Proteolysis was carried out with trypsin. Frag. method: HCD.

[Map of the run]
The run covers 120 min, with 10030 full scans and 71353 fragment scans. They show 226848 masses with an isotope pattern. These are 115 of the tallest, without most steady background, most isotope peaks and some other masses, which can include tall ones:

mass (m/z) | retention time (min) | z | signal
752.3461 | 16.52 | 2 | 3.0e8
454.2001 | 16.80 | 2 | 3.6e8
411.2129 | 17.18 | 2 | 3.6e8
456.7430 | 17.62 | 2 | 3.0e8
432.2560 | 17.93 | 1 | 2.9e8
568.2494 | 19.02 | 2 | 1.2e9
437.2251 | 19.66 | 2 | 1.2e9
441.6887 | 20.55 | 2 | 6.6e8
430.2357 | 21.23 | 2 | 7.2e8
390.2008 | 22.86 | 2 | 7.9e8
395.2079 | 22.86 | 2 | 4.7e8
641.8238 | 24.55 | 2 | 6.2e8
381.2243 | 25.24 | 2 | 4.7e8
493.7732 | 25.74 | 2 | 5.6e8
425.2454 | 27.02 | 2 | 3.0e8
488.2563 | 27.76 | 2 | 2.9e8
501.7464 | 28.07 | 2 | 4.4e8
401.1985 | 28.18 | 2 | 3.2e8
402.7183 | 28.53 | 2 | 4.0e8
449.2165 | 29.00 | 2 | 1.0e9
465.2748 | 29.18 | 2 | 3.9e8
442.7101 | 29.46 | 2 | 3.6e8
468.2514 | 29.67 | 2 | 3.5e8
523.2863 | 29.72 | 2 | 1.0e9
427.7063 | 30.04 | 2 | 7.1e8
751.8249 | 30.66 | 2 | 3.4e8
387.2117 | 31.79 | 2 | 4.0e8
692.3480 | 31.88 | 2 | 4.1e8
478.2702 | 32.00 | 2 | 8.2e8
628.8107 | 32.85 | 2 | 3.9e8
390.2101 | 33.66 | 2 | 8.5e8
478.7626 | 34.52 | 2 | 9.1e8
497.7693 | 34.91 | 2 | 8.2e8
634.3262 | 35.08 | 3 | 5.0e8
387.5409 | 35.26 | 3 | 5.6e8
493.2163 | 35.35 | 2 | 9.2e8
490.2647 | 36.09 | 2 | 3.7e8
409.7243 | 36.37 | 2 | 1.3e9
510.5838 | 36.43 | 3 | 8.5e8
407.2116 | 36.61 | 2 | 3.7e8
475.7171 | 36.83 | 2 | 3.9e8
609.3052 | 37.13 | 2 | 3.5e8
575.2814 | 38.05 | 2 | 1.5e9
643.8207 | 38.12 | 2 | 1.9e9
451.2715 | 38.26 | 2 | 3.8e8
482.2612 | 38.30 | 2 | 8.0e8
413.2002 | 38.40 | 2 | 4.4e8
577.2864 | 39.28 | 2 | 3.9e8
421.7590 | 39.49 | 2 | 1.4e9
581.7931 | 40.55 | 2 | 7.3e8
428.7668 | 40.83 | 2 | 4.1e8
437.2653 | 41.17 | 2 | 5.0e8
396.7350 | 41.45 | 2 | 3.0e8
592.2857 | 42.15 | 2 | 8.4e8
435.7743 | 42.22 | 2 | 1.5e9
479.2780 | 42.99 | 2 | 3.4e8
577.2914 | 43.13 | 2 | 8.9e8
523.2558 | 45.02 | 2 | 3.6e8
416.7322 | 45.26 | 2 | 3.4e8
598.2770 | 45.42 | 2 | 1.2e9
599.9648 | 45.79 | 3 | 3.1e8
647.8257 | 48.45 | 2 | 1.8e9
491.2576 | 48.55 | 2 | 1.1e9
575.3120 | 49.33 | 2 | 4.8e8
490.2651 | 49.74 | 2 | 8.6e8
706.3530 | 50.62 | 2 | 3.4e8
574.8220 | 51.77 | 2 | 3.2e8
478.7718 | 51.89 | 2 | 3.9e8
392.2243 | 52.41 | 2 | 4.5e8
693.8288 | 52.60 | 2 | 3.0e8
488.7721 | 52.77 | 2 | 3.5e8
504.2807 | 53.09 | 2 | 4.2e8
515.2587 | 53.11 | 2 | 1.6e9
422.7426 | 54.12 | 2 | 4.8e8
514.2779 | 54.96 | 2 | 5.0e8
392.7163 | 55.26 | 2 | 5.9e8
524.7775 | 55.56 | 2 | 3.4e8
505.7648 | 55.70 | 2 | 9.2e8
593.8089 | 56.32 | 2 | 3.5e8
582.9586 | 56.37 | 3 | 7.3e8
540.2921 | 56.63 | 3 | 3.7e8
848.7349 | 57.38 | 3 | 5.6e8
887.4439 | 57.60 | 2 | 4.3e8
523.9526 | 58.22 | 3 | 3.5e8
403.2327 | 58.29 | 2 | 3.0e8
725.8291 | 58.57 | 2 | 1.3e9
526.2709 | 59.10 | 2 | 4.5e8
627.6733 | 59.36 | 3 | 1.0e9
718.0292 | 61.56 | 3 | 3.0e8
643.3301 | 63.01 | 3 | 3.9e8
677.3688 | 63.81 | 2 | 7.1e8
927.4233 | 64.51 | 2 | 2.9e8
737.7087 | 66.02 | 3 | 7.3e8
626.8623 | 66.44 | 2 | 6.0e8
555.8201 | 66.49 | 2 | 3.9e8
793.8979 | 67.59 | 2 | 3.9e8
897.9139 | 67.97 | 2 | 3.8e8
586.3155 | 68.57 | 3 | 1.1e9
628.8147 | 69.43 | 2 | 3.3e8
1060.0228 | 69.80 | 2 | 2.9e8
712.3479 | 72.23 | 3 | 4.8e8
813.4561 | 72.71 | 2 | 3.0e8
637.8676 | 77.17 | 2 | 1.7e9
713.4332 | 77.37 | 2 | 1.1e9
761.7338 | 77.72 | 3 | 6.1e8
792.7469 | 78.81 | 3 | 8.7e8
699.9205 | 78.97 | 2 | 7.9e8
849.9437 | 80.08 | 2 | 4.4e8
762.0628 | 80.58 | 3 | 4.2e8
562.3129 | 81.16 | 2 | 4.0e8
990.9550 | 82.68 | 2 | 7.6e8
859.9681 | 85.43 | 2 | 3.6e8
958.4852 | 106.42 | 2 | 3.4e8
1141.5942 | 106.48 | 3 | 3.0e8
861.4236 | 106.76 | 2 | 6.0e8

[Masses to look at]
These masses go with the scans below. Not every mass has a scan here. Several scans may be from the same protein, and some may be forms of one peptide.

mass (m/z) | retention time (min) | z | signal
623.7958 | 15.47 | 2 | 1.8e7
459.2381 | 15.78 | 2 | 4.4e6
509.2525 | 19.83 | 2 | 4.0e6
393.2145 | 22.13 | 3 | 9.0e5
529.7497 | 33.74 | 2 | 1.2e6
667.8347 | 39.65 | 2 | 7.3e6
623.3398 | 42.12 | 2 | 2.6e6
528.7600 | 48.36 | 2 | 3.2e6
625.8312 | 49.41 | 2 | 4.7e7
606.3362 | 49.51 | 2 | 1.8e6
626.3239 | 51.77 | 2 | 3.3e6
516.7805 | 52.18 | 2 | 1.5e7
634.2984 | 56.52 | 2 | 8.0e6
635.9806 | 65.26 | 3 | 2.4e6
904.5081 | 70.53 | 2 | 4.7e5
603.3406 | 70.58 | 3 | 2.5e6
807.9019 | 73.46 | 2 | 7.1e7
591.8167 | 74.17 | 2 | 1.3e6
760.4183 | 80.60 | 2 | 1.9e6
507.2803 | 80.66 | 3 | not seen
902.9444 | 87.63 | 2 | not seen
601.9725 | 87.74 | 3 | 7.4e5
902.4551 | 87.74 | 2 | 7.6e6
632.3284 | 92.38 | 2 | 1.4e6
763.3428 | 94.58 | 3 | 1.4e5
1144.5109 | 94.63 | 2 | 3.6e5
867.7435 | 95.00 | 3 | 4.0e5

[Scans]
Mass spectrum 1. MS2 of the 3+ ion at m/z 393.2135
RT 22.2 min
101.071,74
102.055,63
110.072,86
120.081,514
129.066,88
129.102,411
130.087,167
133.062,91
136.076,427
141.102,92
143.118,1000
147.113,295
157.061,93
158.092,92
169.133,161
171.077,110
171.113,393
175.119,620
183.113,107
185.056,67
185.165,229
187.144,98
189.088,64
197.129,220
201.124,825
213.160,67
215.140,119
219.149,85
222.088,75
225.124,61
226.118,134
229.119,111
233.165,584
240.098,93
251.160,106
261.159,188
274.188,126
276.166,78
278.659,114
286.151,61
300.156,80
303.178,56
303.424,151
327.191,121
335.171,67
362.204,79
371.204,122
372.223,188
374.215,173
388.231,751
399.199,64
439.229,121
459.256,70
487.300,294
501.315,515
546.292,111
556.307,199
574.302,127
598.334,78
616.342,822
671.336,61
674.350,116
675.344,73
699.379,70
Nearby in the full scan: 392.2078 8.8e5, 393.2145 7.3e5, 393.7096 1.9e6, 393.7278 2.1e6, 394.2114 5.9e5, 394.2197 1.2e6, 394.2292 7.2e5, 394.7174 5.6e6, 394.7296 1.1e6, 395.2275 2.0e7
Proposed sequence: AGISLNDNFVK
Estimated probability: 0.50
Not ruled out: anything else (prob. 0.50)
Marked peaks: a2 at 101.07; Imm-F at 120.08; b2 at 129.07; y1-H2O at 129.10; y1-NH3 at 130.09; y1 at 147.11; y3++ at 197.13; b6 at 556.31; b7 at 671.34

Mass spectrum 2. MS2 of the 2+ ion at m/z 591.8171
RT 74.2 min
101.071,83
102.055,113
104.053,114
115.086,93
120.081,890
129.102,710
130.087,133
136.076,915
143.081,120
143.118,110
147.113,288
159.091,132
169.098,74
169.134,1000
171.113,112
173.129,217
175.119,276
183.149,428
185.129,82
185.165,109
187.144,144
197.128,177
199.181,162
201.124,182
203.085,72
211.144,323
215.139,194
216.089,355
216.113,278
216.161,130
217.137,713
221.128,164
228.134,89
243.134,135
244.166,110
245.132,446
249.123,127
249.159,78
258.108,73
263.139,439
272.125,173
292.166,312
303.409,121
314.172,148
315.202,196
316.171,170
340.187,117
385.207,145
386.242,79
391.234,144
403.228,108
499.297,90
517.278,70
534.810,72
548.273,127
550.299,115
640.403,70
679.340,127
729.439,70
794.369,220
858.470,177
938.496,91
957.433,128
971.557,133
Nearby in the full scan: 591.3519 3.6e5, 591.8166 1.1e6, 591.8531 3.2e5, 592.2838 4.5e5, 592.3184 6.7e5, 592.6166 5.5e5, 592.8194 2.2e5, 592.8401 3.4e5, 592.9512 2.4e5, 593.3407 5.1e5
Proposed sequence: LMAAELYKPF
Estimated probability: 0.35
Not ruled out: anything else (prob. 0.65)
Marked peaks: Imm-E at 102.06; Imm-M at 104.05; Imm-F at 120.08; Imm-Y at 136.08; a2 at 217.14; b2 at 245.13; y2 at 263.14; int(AAE) at 272.13; int(AEL) at 314.17; b3 at 316.17; int(AAEL) at 385.21; y3 at 391.23; y8 at 938.50

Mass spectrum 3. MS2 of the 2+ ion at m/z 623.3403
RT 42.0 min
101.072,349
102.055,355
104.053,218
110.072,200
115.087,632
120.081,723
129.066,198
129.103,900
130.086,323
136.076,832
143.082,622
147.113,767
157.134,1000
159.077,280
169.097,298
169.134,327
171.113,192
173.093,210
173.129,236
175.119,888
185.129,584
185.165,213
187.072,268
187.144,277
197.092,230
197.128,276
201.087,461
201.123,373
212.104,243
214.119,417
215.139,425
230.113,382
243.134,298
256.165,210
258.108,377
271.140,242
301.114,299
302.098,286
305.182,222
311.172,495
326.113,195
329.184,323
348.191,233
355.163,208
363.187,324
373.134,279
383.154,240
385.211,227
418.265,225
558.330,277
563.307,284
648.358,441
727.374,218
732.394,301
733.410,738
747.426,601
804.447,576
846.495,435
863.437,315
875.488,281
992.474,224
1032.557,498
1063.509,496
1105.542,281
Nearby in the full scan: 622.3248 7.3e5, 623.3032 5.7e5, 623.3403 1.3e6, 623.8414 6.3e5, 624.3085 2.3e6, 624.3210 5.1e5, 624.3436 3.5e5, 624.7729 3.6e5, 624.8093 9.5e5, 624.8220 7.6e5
Proposed sequence: VNGEVVTELGTK
Estimated probability: 0.99
Marked peaks: Imm-E at 102.06; y1-H2O at 129.10; y1-NH3 at 130.09; y1 at 147.11; b2-NH3 at 197.09; b2 at 214.12; b3 at 271.14; y3 at 305.18; b4-NH3 at 383.15; y4 at 418.27; y6 at 648.36; y7 at 747.43; y8 at 846.50; y10 at 1032.56

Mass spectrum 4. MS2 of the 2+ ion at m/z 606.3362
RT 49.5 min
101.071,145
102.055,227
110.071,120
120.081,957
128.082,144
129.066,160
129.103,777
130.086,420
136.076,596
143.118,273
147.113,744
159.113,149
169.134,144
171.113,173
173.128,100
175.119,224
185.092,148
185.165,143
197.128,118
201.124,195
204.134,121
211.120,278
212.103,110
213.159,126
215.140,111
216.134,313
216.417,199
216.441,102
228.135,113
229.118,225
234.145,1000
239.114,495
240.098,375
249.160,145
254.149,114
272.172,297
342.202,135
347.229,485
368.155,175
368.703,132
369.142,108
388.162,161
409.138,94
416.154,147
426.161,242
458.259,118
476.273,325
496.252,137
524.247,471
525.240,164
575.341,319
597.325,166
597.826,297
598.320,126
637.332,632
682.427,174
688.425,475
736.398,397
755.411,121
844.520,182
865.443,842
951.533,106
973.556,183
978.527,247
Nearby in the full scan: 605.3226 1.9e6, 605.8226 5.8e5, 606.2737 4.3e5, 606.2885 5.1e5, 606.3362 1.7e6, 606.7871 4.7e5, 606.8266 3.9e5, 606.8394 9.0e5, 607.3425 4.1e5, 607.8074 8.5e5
Proposed sequence: QQE[-18.0106]GVIVELSK
Estimated probability: 0.65
Not ruled out: QQE[-18.0106]GVIVEISK (prob. 0.05); anything else (prob. 0.30)
Marked peaks (first sequence): a1 at 101.07; Imm-E at 102.06; y1-H2O at 129.10; y1-NH3 at 130.09; y1 at 147.11; int(LS-CO) at 173.13; int(VI-CO) at 185.17; int(LS) at 201.12; int(VI) at 213.16; y2-H2O at 216.13; int(VE) at 229.12; y2 at 234.15; b2-H2O at 239.11; b2-NH3 at 240.10; int(IVE) at 342.20; y3 at 347.23; b3 at 368.16; y4-H2O at 458.26; y4 at 476.27; a5 at 496.25; b5 at 524.25; y5 at 575.34; parent-H2O++ at 597.33; parent-NH3++ at 597.83; b6 at 637.33; y6 at 688.43; b7 at 736.40; y8 at 844.52; b8 at 865.44; b9 at 978.53

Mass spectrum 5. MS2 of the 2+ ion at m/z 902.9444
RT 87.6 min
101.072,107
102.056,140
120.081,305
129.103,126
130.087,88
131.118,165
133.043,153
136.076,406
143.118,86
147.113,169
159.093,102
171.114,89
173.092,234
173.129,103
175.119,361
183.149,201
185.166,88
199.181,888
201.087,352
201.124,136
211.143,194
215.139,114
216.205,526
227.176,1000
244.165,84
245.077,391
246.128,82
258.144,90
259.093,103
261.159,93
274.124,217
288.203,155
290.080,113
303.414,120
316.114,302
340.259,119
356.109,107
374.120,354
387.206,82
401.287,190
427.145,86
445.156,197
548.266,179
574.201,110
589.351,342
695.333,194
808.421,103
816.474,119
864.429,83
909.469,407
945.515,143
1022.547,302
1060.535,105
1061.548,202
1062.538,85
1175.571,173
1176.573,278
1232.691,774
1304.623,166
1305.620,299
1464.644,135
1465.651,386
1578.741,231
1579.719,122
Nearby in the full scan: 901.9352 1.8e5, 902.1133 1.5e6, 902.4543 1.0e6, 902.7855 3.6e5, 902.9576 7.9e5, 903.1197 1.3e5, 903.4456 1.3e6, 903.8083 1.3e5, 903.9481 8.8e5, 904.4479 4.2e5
Proposed sequence: none found

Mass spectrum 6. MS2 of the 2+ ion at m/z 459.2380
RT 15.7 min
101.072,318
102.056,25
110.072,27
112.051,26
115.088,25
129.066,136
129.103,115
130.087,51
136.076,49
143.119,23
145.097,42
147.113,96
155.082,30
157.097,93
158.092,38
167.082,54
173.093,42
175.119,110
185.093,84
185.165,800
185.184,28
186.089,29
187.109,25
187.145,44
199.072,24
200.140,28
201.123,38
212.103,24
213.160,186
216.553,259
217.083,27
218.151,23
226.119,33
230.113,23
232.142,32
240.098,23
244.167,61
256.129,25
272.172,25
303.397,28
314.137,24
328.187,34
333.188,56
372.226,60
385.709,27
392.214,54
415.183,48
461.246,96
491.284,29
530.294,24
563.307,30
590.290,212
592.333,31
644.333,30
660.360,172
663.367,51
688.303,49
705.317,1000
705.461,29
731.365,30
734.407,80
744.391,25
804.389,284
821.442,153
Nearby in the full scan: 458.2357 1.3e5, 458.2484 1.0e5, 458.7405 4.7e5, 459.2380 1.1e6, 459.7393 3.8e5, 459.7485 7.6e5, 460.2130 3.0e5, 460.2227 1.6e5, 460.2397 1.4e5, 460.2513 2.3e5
Proposed sequence: IVDEQTGR
Estimated probability: 0.99
Marked peaks: Imm-Q at 101.07; Imm-E at 102.06; y1-NH3 at 158.09; y1 at 175.12; a2 at 185.17; int(QT-H2O) at 212.10; b2 at 213.16; int(QT) at 230.11; y2 at 232.14; b3 at 328.19; y3 at 333.19; y4 at 461.25; y5 at 590.29; y6 at 705.32; y7 at 804.39

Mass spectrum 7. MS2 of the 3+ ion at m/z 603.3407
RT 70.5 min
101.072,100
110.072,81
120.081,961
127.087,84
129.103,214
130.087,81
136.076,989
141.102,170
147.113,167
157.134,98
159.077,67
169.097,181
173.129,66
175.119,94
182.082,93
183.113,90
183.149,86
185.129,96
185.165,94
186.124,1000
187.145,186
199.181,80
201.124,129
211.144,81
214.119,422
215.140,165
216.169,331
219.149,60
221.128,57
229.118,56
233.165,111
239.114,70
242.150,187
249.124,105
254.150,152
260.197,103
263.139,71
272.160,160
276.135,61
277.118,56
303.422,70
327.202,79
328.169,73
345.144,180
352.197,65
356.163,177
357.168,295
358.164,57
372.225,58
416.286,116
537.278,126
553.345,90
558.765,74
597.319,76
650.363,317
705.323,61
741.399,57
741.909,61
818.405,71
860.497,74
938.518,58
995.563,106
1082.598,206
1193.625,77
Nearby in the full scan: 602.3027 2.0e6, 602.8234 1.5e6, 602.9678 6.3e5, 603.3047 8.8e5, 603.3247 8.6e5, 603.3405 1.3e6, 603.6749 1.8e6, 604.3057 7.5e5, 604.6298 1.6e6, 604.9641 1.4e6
Proposed sequence: NVISALQSGGNTLHGVLK
Estimated probability: 0.90
Marked peaks: Imm-Q at 101.07; Imm-H at 110.07; y1-H2O at 129.10; y1-NH3 at 130.09; y1 at 147.11; a2 at 186.12; b2 at 214.12; int(ISA-H2O) at 254.15; y2 at 260.20; int(ISA) at 272.16; b3 at 327.20; int(TLH) at 352.20; y4 at 416.29; y5 at 553.35; y12-NH3++ at 597.32; y15++ at 741.40; y10 at 995.56; y11 at 1082.60; y12-NH3 at 1193.63

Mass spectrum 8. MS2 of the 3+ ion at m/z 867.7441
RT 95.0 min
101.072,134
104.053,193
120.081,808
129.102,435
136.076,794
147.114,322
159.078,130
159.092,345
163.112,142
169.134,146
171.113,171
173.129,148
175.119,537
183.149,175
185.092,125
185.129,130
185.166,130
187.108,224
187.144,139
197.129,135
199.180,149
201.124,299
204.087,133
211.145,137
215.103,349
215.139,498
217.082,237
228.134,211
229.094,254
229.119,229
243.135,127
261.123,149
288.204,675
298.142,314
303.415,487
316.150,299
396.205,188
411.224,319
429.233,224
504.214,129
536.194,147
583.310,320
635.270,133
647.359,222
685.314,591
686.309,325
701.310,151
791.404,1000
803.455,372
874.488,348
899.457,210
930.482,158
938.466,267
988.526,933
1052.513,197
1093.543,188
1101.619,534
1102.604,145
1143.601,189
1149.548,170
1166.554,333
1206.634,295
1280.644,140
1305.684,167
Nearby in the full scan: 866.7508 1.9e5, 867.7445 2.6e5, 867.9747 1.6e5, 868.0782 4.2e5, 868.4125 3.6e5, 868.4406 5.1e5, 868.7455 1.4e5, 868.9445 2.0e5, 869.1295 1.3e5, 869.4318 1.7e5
Proposed sequence: YADC[+57.0215]MPIGSLDVINNFPYQDIR
Estimated probability: 0.90
Marked peaks: Imm-Q at 101.07; Imm-M at 104.05; Imm-F at 120.08; Imm-Y at 136.08; y1 at 175.12; y2 at 288.20; int(SLD-H2O) at 298.14; int(SLD) at 316.15; y6++ at 396.21; int(PIGSLD) at 583.31; y6 at 791.40; y7 at 938.47; y8 at 1052.51; y9-NH3 at 1149.55; y9 at 1166.55

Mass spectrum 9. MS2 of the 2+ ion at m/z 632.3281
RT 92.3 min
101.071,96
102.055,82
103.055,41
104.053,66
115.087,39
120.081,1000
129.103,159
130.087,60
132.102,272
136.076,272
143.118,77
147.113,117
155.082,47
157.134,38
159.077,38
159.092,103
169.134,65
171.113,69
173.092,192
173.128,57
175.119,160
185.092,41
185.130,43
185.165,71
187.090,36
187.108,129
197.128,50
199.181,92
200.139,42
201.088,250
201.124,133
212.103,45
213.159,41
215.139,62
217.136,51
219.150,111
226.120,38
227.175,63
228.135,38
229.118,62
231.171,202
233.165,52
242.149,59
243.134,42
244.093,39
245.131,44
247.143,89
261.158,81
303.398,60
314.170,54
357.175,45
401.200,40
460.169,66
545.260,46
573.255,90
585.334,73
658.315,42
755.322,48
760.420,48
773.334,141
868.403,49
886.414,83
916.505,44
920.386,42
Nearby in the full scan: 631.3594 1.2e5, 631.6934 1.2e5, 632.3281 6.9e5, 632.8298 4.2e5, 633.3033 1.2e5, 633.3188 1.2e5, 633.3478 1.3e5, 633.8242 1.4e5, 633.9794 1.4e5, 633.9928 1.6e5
Proposed sequence: AELSEQDIFVI
Estimated probability: 0.99
Marked peaks: Imm-Q at 101.07; Imm-E at 102.06; Imm-F at 120.08; y1 at 132.10; a2 at 173.09; b2 at 201.09; y2-H2O at 213.16; y2 at 231.17; b3 at 314.17; int(QDI) at 357.18; b4 at 401.20; int(SEQD) at 460.17; b6 at 658.32; b7-H2O at 755.32; b7 at 773.33; b8-H2O at 868.40; b8 at 886.41

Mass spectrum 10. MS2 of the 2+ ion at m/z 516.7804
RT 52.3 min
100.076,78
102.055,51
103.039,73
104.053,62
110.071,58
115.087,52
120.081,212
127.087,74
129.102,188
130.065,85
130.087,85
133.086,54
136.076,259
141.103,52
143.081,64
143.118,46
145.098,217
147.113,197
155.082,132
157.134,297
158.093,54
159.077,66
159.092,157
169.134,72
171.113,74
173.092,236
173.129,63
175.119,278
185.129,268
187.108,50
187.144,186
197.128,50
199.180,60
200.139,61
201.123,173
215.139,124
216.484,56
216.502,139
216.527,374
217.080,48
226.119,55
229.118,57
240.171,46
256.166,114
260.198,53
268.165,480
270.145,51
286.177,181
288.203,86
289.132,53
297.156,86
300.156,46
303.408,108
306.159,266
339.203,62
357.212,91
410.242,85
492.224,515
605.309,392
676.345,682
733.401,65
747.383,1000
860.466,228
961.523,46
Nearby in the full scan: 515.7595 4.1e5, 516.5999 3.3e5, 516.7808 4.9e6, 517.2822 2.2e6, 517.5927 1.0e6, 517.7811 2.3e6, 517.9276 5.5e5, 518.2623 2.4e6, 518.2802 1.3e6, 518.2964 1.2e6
Proposed sequence: TAIAEGMALR
Estimated probability: 0.98
Marked peaks: Imm-E at 102.06; Imm-M at 104.05; a2 at 145.10; b2-H2O at 155.08; y1-NH3 at 158.09; b2 at 173.09; y1 at 175.12; int(AIA) at 256.17; b3-H2O at 268.17; b3 at 286.18; y2 at 288.20; b4-H2O at 339.20; b4 at 357.21; y6 at 676.35; y7 at 747.38; y8 at 860.47

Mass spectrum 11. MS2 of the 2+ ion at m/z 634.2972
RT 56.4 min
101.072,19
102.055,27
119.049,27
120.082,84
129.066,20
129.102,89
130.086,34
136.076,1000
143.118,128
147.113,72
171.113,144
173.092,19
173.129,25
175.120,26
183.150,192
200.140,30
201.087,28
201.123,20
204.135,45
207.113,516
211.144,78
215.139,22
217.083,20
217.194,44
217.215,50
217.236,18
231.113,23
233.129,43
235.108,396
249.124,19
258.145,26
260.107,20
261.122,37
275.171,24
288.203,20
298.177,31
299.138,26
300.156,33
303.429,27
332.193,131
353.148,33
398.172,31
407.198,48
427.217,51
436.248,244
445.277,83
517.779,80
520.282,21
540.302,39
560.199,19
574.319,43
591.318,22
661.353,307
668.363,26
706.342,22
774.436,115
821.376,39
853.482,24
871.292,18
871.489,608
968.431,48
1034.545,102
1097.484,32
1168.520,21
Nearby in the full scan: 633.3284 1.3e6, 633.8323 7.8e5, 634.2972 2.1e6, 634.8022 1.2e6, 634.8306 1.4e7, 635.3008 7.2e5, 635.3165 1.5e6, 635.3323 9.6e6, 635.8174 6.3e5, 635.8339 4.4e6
Proposed sequence: VAEFDDALMEK
Estimated probability: 0.90
Marked peaks: Imm-E at 102.06; Imm-F at 120.08; y1-H2O at 129.10; y1-NH3 at 130.09; a2 at 143.12; y1 at 147.11; b2 at 171.11; y2-H2O at 258.15; b3 at 300.16; y3 at 407.20; y4 at 520.28; y5 at 591.32; y6 at 706.34; y7 at 821.38; y8 at 968.43; y9 at 1097.48; y10 at 1168.52

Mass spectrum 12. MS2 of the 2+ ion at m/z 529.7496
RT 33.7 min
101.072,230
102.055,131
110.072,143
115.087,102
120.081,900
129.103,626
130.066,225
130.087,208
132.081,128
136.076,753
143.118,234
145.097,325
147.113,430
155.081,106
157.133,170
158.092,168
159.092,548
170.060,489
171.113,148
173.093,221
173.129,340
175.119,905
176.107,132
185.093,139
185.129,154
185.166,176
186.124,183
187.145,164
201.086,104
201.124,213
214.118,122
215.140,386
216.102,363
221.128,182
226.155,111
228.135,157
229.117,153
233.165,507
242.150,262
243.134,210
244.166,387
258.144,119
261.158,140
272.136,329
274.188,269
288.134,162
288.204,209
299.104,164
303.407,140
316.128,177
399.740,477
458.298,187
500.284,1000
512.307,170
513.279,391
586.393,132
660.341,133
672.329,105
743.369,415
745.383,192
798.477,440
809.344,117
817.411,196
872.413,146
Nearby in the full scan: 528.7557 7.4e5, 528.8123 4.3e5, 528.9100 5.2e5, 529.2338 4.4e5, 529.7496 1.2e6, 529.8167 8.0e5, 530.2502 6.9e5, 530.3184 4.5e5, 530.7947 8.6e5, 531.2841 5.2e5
Proposed sequence: WEAGDPEVR
Estimated probability: 0.99
Marked peaks: Imm-E at 102.06; y1-NH3 at 158.09; Imm-W at 159.09; y1 at 175.12; y2 at 274.19; a2 at 288.13; b2 at 316.13; y4 at 500.28; y6 at 672.33; y7 at 743.37; y8 at 872.41

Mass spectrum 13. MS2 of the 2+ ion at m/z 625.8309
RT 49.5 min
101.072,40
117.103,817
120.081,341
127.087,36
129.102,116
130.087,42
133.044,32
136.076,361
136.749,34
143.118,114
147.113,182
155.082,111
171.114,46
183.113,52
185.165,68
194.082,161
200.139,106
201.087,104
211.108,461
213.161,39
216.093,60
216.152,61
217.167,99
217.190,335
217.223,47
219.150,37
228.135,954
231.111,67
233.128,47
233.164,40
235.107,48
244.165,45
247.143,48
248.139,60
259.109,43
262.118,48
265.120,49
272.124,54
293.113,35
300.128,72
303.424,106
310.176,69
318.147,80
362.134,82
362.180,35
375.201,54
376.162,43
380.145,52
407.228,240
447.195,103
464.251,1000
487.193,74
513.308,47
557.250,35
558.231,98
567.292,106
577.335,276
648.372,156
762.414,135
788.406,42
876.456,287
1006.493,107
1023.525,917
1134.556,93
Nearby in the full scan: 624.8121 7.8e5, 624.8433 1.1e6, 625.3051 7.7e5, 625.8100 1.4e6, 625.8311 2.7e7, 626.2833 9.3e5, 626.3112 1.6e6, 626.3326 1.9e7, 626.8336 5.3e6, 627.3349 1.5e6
Proposed sequence: VQFNNAIGPYK
Estimated probability: 0.99
Marked peaks: Imm-Q at 101.07; Imm-F at 120.08; int(GP-CO) at 127.09; y1-H2O at 129.10; y1-NH3 at 130.09; Imm-Y at 136.08; int(IG-CO) at 143.12; y1 at 147.11; int(GP) at 155.08; int(IG) at 171.11; a2 at 200.14; b2-NH3 at 211.11; b2 at 228.14; int(FN) at 262.12; int(NNA) at 300.13; y2 at 310.18; int(GPY) at 318.15; b3 at 375.20; int(FNN) at 376.16; y3 at 407.23; int(FNNA) at 447.20; y4 at 464.25; y5 at 577.34; y6 at 648.37; y7 at 762.41; y8 at 876.46; y9-NH3 at 1006.49; y9 at 1023.53; y10-NH3 at 1134.56

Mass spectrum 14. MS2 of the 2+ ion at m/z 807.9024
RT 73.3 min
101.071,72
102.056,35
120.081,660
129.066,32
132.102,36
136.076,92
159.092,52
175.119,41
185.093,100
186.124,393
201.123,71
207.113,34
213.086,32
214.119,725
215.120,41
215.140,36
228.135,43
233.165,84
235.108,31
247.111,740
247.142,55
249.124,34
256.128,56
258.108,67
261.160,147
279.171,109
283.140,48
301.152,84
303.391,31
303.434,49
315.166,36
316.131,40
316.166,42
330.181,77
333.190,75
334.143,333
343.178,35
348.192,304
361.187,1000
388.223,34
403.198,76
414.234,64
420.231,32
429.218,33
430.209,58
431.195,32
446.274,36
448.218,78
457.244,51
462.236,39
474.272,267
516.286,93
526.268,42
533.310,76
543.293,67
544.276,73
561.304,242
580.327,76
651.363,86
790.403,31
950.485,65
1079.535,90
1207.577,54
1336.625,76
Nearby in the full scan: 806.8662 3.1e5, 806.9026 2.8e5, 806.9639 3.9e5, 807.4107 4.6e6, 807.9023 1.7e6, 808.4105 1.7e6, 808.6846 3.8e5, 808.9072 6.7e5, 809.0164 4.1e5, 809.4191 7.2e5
Proposed sequence: RFYLAGNQEQEFL
Estimated probability: 0.85
Not ruled out: anything else (prob. 0.15)
Marked peaks: Imm-Q at 101.07; Imm-E at 102.06; Imm-F at 120.08; y1 at 132.10; Imm-Y at 136.08; y2-H2O at 261.16; y2 at 279.17; b7-NH3++ at 403.20; b4 at 580.33; b5 at 651.36; b8 at 950.49; b9 at 1079.54; b10 at 1207.58; b11 at 1336.63

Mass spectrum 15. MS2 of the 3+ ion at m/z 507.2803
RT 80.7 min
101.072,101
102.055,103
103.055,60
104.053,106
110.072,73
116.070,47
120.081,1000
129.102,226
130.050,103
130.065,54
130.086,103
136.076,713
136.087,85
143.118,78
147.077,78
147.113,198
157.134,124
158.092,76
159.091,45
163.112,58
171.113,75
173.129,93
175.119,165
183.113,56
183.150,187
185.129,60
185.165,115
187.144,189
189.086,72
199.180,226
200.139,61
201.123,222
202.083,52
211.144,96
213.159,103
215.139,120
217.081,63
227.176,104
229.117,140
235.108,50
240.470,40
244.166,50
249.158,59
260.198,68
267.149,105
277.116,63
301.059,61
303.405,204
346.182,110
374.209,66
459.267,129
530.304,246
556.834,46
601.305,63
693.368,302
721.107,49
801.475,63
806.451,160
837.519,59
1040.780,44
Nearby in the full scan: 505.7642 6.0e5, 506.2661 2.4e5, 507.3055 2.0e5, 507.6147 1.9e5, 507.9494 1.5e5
Proposed sequence: TLNANSIIYALNGR
Estimated probability: 0.99
Marked peaks: Imm-Y at 136.08; y1-NH3 at 158.09; y1 at 175.12; a2 at 187.14; b2 at 215.14; y3 at 346.18; y4 at 459.27; y5 at 530.30; y6 at 693.37; y7 at 806.45

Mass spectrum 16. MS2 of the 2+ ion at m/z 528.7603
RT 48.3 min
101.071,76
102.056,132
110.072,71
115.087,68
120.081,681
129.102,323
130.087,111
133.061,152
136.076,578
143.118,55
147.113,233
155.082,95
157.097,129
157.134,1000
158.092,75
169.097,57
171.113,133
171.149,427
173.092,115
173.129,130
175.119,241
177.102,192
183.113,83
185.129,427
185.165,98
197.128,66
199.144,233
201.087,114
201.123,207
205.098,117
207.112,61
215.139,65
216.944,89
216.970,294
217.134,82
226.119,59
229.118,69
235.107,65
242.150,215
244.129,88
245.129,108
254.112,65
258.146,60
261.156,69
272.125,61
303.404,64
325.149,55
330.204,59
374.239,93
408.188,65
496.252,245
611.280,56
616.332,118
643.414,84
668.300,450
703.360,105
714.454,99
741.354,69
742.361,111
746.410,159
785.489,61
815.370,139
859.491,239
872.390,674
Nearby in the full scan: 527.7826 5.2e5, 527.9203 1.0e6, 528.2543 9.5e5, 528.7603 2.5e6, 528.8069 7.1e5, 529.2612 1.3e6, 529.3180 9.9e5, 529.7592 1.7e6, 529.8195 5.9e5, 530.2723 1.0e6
Proposed sequence: ALGFGDASYR
Estimated probability: 0.99
Marked peaks: Imm-F at 120.08; Imm-Y at 136.08; int(LG-CO) at 143.12; a2 at 157.13; y1-NH3 at 158.09; int(LG) at 171.11; y1 at 175.12; int(GF-CO) at 177.10; b2 at 185.13; int(GF) at 205.10; b3 at 242.15; y7++ at 408.19; y4 at 496.25; y5 at 611.28; y6 at 668.30; y7 at 815.37; y8 at 872.39

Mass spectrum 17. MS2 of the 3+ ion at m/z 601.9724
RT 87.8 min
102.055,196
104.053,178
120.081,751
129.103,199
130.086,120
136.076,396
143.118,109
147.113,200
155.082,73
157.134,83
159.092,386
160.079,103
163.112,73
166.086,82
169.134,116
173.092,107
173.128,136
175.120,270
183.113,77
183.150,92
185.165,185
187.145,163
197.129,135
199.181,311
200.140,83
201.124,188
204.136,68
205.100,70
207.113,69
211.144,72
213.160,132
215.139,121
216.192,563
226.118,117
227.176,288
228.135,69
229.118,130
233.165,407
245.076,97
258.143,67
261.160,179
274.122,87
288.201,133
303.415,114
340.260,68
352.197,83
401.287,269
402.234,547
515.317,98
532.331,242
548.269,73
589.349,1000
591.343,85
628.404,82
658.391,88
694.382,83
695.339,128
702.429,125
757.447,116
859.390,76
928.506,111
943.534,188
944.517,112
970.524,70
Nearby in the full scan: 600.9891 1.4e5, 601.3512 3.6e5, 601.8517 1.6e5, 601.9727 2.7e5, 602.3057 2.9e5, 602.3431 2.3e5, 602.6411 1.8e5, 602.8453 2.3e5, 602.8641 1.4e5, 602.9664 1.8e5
Proposed sequence: ILLC[+57.0215]EDDENLGMLLR
Estimated probability: 0.99
Marked peaks: Imm-E at 102.06; Imm-M at 104.05; y1 at 175.12; a2 at 199.18; b2 at 227.18; y2 at 288.20; b3 at 340.26; y3 at 401.29; y4 at 532.33; y5 at 589.35; y6 at 702.43; b7 at 859.39; y8-NH3 at 928.51

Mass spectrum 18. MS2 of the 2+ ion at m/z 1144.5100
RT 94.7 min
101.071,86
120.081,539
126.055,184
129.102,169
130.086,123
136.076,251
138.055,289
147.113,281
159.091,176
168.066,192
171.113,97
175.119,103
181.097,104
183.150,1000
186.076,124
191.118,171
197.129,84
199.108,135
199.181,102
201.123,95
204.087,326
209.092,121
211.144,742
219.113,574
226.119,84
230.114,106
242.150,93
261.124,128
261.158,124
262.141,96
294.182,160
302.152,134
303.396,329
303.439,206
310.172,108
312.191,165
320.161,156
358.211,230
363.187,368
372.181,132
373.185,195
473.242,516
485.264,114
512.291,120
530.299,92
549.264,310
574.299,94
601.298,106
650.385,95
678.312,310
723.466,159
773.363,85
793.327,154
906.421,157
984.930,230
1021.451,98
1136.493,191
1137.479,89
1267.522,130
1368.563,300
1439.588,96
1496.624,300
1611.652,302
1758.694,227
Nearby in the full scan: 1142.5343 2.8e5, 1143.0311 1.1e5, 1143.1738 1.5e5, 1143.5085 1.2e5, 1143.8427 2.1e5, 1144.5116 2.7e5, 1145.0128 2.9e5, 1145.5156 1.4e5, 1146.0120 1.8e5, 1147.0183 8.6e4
Proposed sequence: FATPIFDGATMDDLDQ[+0.9840]WTDK
Estimated probability: 0.99
Marked peaks: Imm-F at 120.08; y1-H2O at 129.10; y1-NH3 at 130.09; y1 at 147.11; Imm-W at 159.09; int(TP-CO) at 171.11; int(TP-H2O) at 181.10; int(PI-CO) at 183.15; a2 at 191.12; int(TP) at 199.11; int(PI) at 211.14; b2 at 219.11; int(GAT) at 230.11; int(IF) at 261.16; y2 at 262.14; int(TPI-H2O) at 294.18; b3-H2O at 302.15; int(TPI) at 312.19; b3 at 320.16; int(PIF) at 358.21; y3 at 363.19; int(PIFD) at 473.24; b5-H2O at 512.29; b5 at 530.30; y4 at 549.26; int(PIFDGA) at 601.30; y5 at 678.31; y6 at 793.33; y7 at 906.42; y17++ at 984.93; y8 at 1021.45; y9 at 1136.49; y10 at 1267.52; y11 at 1368.56; y12 at 1439.59; y13 at 1496.62; y14 at 1611.65; y15 at 1758.69

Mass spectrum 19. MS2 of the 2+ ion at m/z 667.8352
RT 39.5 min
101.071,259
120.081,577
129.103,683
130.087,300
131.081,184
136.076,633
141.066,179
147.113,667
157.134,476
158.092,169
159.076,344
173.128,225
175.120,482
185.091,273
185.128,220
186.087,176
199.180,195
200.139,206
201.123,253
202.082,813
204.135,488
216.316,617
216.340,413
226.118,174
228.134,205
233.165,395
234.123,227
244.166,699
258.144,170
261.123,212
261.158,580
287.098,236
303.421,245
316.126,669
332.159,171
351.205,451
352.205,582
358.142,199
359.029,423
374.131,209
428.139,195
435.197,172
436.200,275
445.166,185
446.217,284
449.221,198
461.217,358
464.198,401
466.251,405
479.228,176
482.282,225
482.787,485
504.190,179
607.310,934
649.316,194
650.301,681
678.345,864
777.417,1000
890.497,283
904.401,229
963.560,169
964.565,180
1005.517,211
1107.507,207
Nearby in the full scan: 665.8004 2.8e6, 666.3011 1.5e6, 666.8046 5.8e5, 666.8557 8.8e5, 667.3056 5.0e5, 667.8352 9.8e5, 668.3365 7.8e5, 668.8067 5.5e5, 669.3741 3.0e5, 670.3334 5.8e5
Proposed sequence: ASGNDIVAPYAEK
Estimated probability: 0.99
Marked peaks: y1-H2O at 129.10; y1-NH3 at 130.09; a2 at 131.08; Imm-Y at 136.08; b2-H2O at 141.07; y1 at 147.11; b2 at 159.08; y2-H2O at 258.14; int(GND) at 287.10; int(APY) at 332.16; int(SGND) at 374.13; b5-NH3 at 428.14; b5 at 445.17; y5 at 607.31; y6 at 678.35; y7 at 777.42; y8 at 890.50; y9 at 1005.52

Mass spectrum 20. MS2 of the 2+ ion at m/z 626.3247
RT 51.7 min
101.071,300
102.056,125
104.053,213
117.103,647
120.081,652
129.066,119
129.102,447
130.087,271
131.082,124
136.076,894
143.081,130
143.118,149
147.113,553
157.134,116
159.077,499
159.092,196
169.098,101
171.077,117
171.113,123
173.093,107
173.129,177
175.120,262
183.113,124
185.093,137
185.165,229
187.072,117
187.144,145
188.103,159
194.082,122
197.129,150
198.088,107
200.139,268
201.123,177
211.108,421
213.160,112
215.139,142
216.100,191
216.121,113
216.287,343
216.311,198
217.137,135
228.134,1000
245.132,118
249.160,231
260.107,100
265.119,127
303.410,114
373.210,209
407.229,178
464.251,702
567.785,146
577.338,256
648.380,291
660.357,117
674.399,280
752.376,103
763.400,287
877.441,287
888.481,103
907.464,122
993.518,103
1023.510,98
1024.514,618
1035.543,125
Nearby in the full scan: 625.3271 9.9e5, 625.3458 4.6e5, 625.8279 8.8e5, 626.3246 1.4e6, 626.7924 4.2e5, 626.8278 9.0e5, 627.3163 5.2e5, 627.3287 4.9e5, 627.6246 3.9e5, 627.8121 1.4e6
Against scan 13, this peptide measures about 0.99 Da heavier. The peaks in common include scan 13's b2, y1, y3, y4 and y5. Shifted by that mass: scan 13's y7 to 763.40, y8 to 877.44, y9 to 1024.51.
Proposed sequence: VQFNN[+0.9840]AIGPYK
Estimated probability: 0.95
Marked peaks: Imm-Q at 101.07; Imm-F at 120.08; y1-H2O at 129.10; y1-NH3 at 130.09; Imm-Y at 136.08; int(IG-CO) at 143.12; y1 at 147.11; int(N[+0.9840]A-CO) at 159.08; int(IG) at 171.11; int(N[+0.9840]A) at 187.07; a2 at 200.14; b2-NH3 at 211.11; b2 at 228.13; y3 at 407.23; y4 at 464.25; y5 at 577.34; y7 at 763.40; y8 at 877.44; y9 at 1024.51

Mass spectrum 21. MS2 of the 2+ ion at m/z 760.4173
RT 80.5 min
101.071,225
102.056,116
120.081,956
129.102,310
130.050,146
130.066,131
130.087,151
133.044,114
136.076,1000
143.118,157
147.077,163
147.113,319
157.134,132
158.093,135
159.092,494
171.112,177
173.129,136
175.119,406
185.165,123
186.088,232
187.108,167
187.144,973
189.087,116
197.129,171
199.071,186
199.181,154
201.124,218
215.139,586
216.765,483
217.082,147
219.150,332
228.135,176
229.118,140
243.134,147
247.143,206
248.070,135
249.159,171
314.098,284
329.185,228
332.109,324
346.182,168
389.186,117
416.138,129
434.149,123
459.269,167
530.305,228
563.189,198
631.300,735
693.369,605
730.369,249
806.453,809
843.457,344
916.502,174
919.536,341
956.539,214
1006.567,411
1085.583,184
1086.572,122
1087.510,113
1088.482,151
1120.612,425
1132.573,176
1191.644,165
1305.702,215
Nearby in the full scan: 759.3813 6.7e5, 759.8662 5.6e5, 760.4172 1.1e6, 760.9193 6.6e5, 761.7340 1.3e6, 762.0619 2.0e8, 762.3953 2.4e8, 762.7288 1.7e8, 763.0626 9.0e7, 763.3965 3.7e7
Same neutral mass as scan 15, in a different charge state and at about the same time. Shared peaks include that scan's b2, y1, y3, y4, y5, y6 and y7.
Proposed sequence: TLNANSIIYALNGR
Estimated probability: 0.99
Marked peaks: Imm-Y at 136.08; y1-NH3 at 158.09; int(SI-CO) at 173.13; y1 at 175.12; int(NA) at 186.09; a2 at 187.14; b2-H2O at 197.13; int(SI) at 201.12; b2 at 215.14; int(LN) at 228.14; b3 at 329.19; y3 at 346.18; y4 at 459.27; y5 at 530.31; y6 at 693.37; y7 at 806.45; y8 at 919.54; y9 at 1006.57; y10 at 1120.61; y11 at 1191.64; y12 at 1305.70

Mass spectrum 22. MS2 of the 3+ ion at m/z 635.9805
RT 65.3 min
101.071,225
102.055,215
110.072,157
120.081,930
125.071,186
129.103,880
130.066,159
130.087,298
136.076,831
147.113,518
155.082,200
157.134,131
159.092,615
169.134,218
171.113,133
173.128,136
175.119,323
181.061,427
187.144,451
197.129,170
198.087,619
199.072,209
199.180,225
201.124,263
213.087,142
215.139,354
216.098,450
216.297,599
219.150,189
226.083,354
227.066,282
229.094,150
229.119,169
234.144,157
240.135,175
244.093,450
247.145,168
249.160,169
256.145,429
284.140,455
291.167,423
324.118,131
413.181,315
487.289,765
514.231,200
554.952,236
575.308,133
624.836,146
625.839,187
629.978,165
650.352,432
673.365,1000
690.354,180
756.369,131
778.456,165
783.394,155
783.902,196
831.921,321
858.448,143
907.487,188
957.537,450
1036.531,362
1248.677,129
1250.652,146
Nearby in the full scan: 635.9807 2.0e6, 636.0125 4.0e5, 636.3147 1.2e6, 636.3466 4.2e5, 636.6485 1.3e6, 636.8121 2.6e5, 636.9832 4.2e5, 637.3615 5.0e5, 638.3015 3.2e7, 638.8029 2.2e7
Proposed sequence: QDPWETIEEKYPVGSK
Estimated probability: 0.99
Marked peaks: a1 at 101.07; Imm-E at 102.06; y1-H2O at 129.10; y1-NH3 at 130.09; Imm-Y at 136.08; y1 at 147.11; Imm-W at 159.09; a2 at 216.10; b2-H2O at 226.08; b2-NH3 at 227.07; y2 at 234.14; b2 at 244.09; y3 at 291.17; b3-NH3 at 324.12; int(PWE) at 413.18; y5 at 487.29; int(PWET) at 514.23; y14+++ at 554.95; y10++ at 575.31; y11++ at 625.84; parent-H2O+++ at 629.98; y6 at 650.35; y12++ at 690.35; y7 at 778.46; y13++ at 783.39; y13++ isotope at 783.90; y14++ at 831.92; y8 at 907.49; y9 at 1036.53; y11 at 1250.65

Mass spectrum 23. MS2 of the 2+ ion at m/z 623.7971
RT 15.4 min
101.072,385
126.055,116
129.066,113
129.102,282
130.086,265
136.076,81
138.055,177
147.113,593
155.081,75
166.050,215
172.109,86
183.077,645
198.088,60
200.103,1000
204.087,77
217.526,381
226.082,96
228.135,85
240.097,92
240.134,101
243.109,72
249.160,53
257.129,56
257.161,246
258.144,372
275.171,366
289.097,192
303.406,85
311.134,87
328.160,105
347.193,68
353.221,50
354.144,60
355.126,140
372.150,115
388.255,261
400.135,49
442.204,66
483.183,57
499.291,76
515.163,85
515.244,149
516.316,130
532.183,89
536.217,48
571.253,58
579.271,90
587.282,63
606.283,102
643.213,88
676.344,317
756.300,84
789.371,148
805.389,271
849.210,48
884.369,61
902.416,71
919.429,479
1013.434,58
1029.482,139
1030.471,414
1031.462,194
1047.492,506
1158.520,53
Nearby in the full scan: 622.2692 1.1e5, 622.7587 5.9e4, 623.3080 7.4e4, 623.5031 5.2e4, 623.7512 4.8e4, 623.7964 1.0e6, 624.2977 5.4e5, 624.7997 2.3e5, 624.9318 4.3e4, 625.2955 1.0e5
Proposed sequence: AQQNEC[+57.0215]QIQK
Estimated probability: 0.99
Marked peaks: Imm-Q at 101.07; y1-H2O at 129.10; y1-NH3 at 130.09; y1 at 147.11; a2 at 172.11; b2-NH3 at 183.08; b2 at 200.10; int(QN) at 243.11; y2-H2O at 257.16; y2-NH3 at 258.14; y2 at 275.17; int(C[+57.0215]Q) at 289.10; b3-NH3 at 311.13; b3 at 328.16; int(QNE-H2O) at 354.14; int(QNE) at 372.15; y3 at 388.26; b4 at 442.20; y4-NH3 at 499.29; y8-H2O++ at 515.24; y4 at 516.32; int(QNEC[+57.0215]) at 532.18; b5 at 571.25; y9-H2O++ at 579.27; y5 at 676.34; y6 at 805.39; y7 at 919.43; y8-H2O at 1029.48; y8-NH3 at 1030.47; y8 at 1047.49; y9-NH3 at 1158.52

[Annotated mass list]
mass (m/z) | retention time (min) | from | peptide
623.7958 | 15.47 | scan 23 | AQQNEC[+57.0215]QIQK
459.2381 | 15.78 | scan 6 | IVDEQTGR
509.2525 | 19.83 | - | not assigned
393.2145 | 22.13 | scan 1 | AGISLNDNFVK (only a guess)
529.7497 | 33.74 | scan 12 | WEAGDPEVR
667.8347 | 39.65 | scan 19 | ASGNDIVAPYAEK
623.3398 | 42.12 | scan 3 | VNGEVVTELGTK
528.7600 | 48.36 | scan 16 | ALGFGDASYR
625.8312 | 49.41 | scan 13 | VQFNNAIGPYK
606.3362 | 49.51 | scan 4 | QQE[-18.0106]GVIVELSK (uncertain)
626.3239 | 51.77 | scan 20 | VQFNN[+0.9840]AIGPYK
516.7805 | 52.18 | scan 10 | TAIAEGMALR
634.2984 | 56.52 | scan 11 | VAEFDDALMEK
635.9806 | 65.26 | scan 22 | QDPWETIEEKYPVGSK
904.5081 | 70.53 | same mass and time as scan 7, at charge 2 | NVISALQSGGNTLHGVLK
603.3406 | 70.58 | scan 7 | NVISALQSGGNTLHGVLK
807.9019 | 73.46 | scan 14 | RFYLAGNQEQEFL
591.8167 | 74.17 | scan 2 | LMAAELYKPF (only a guess)
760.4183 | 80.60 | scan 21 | TLNANSIIYALNGR
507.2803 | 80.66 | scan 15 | TLNANSIIYALNGR
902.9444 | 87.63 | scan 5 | not assigned
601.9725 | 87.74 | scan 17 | ILLC[+57.0215]EDDENLGMLLR
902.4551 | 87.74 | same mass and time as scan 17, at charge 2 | ILLC[+57.0215]EDDENLGMLLR
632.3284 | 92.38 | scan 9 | AELSEQDIFVI
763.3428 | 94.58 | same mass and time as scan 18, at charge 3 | FATPIFDGATMDDLDQ[+0.9840]WTDK
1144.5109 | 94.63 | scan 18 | FATPIFDGATMDDLDQ[+0.9840]WTDK
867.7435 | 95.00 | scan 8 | YADC[+57.0215]MPIGSLDVINNFPYQDIR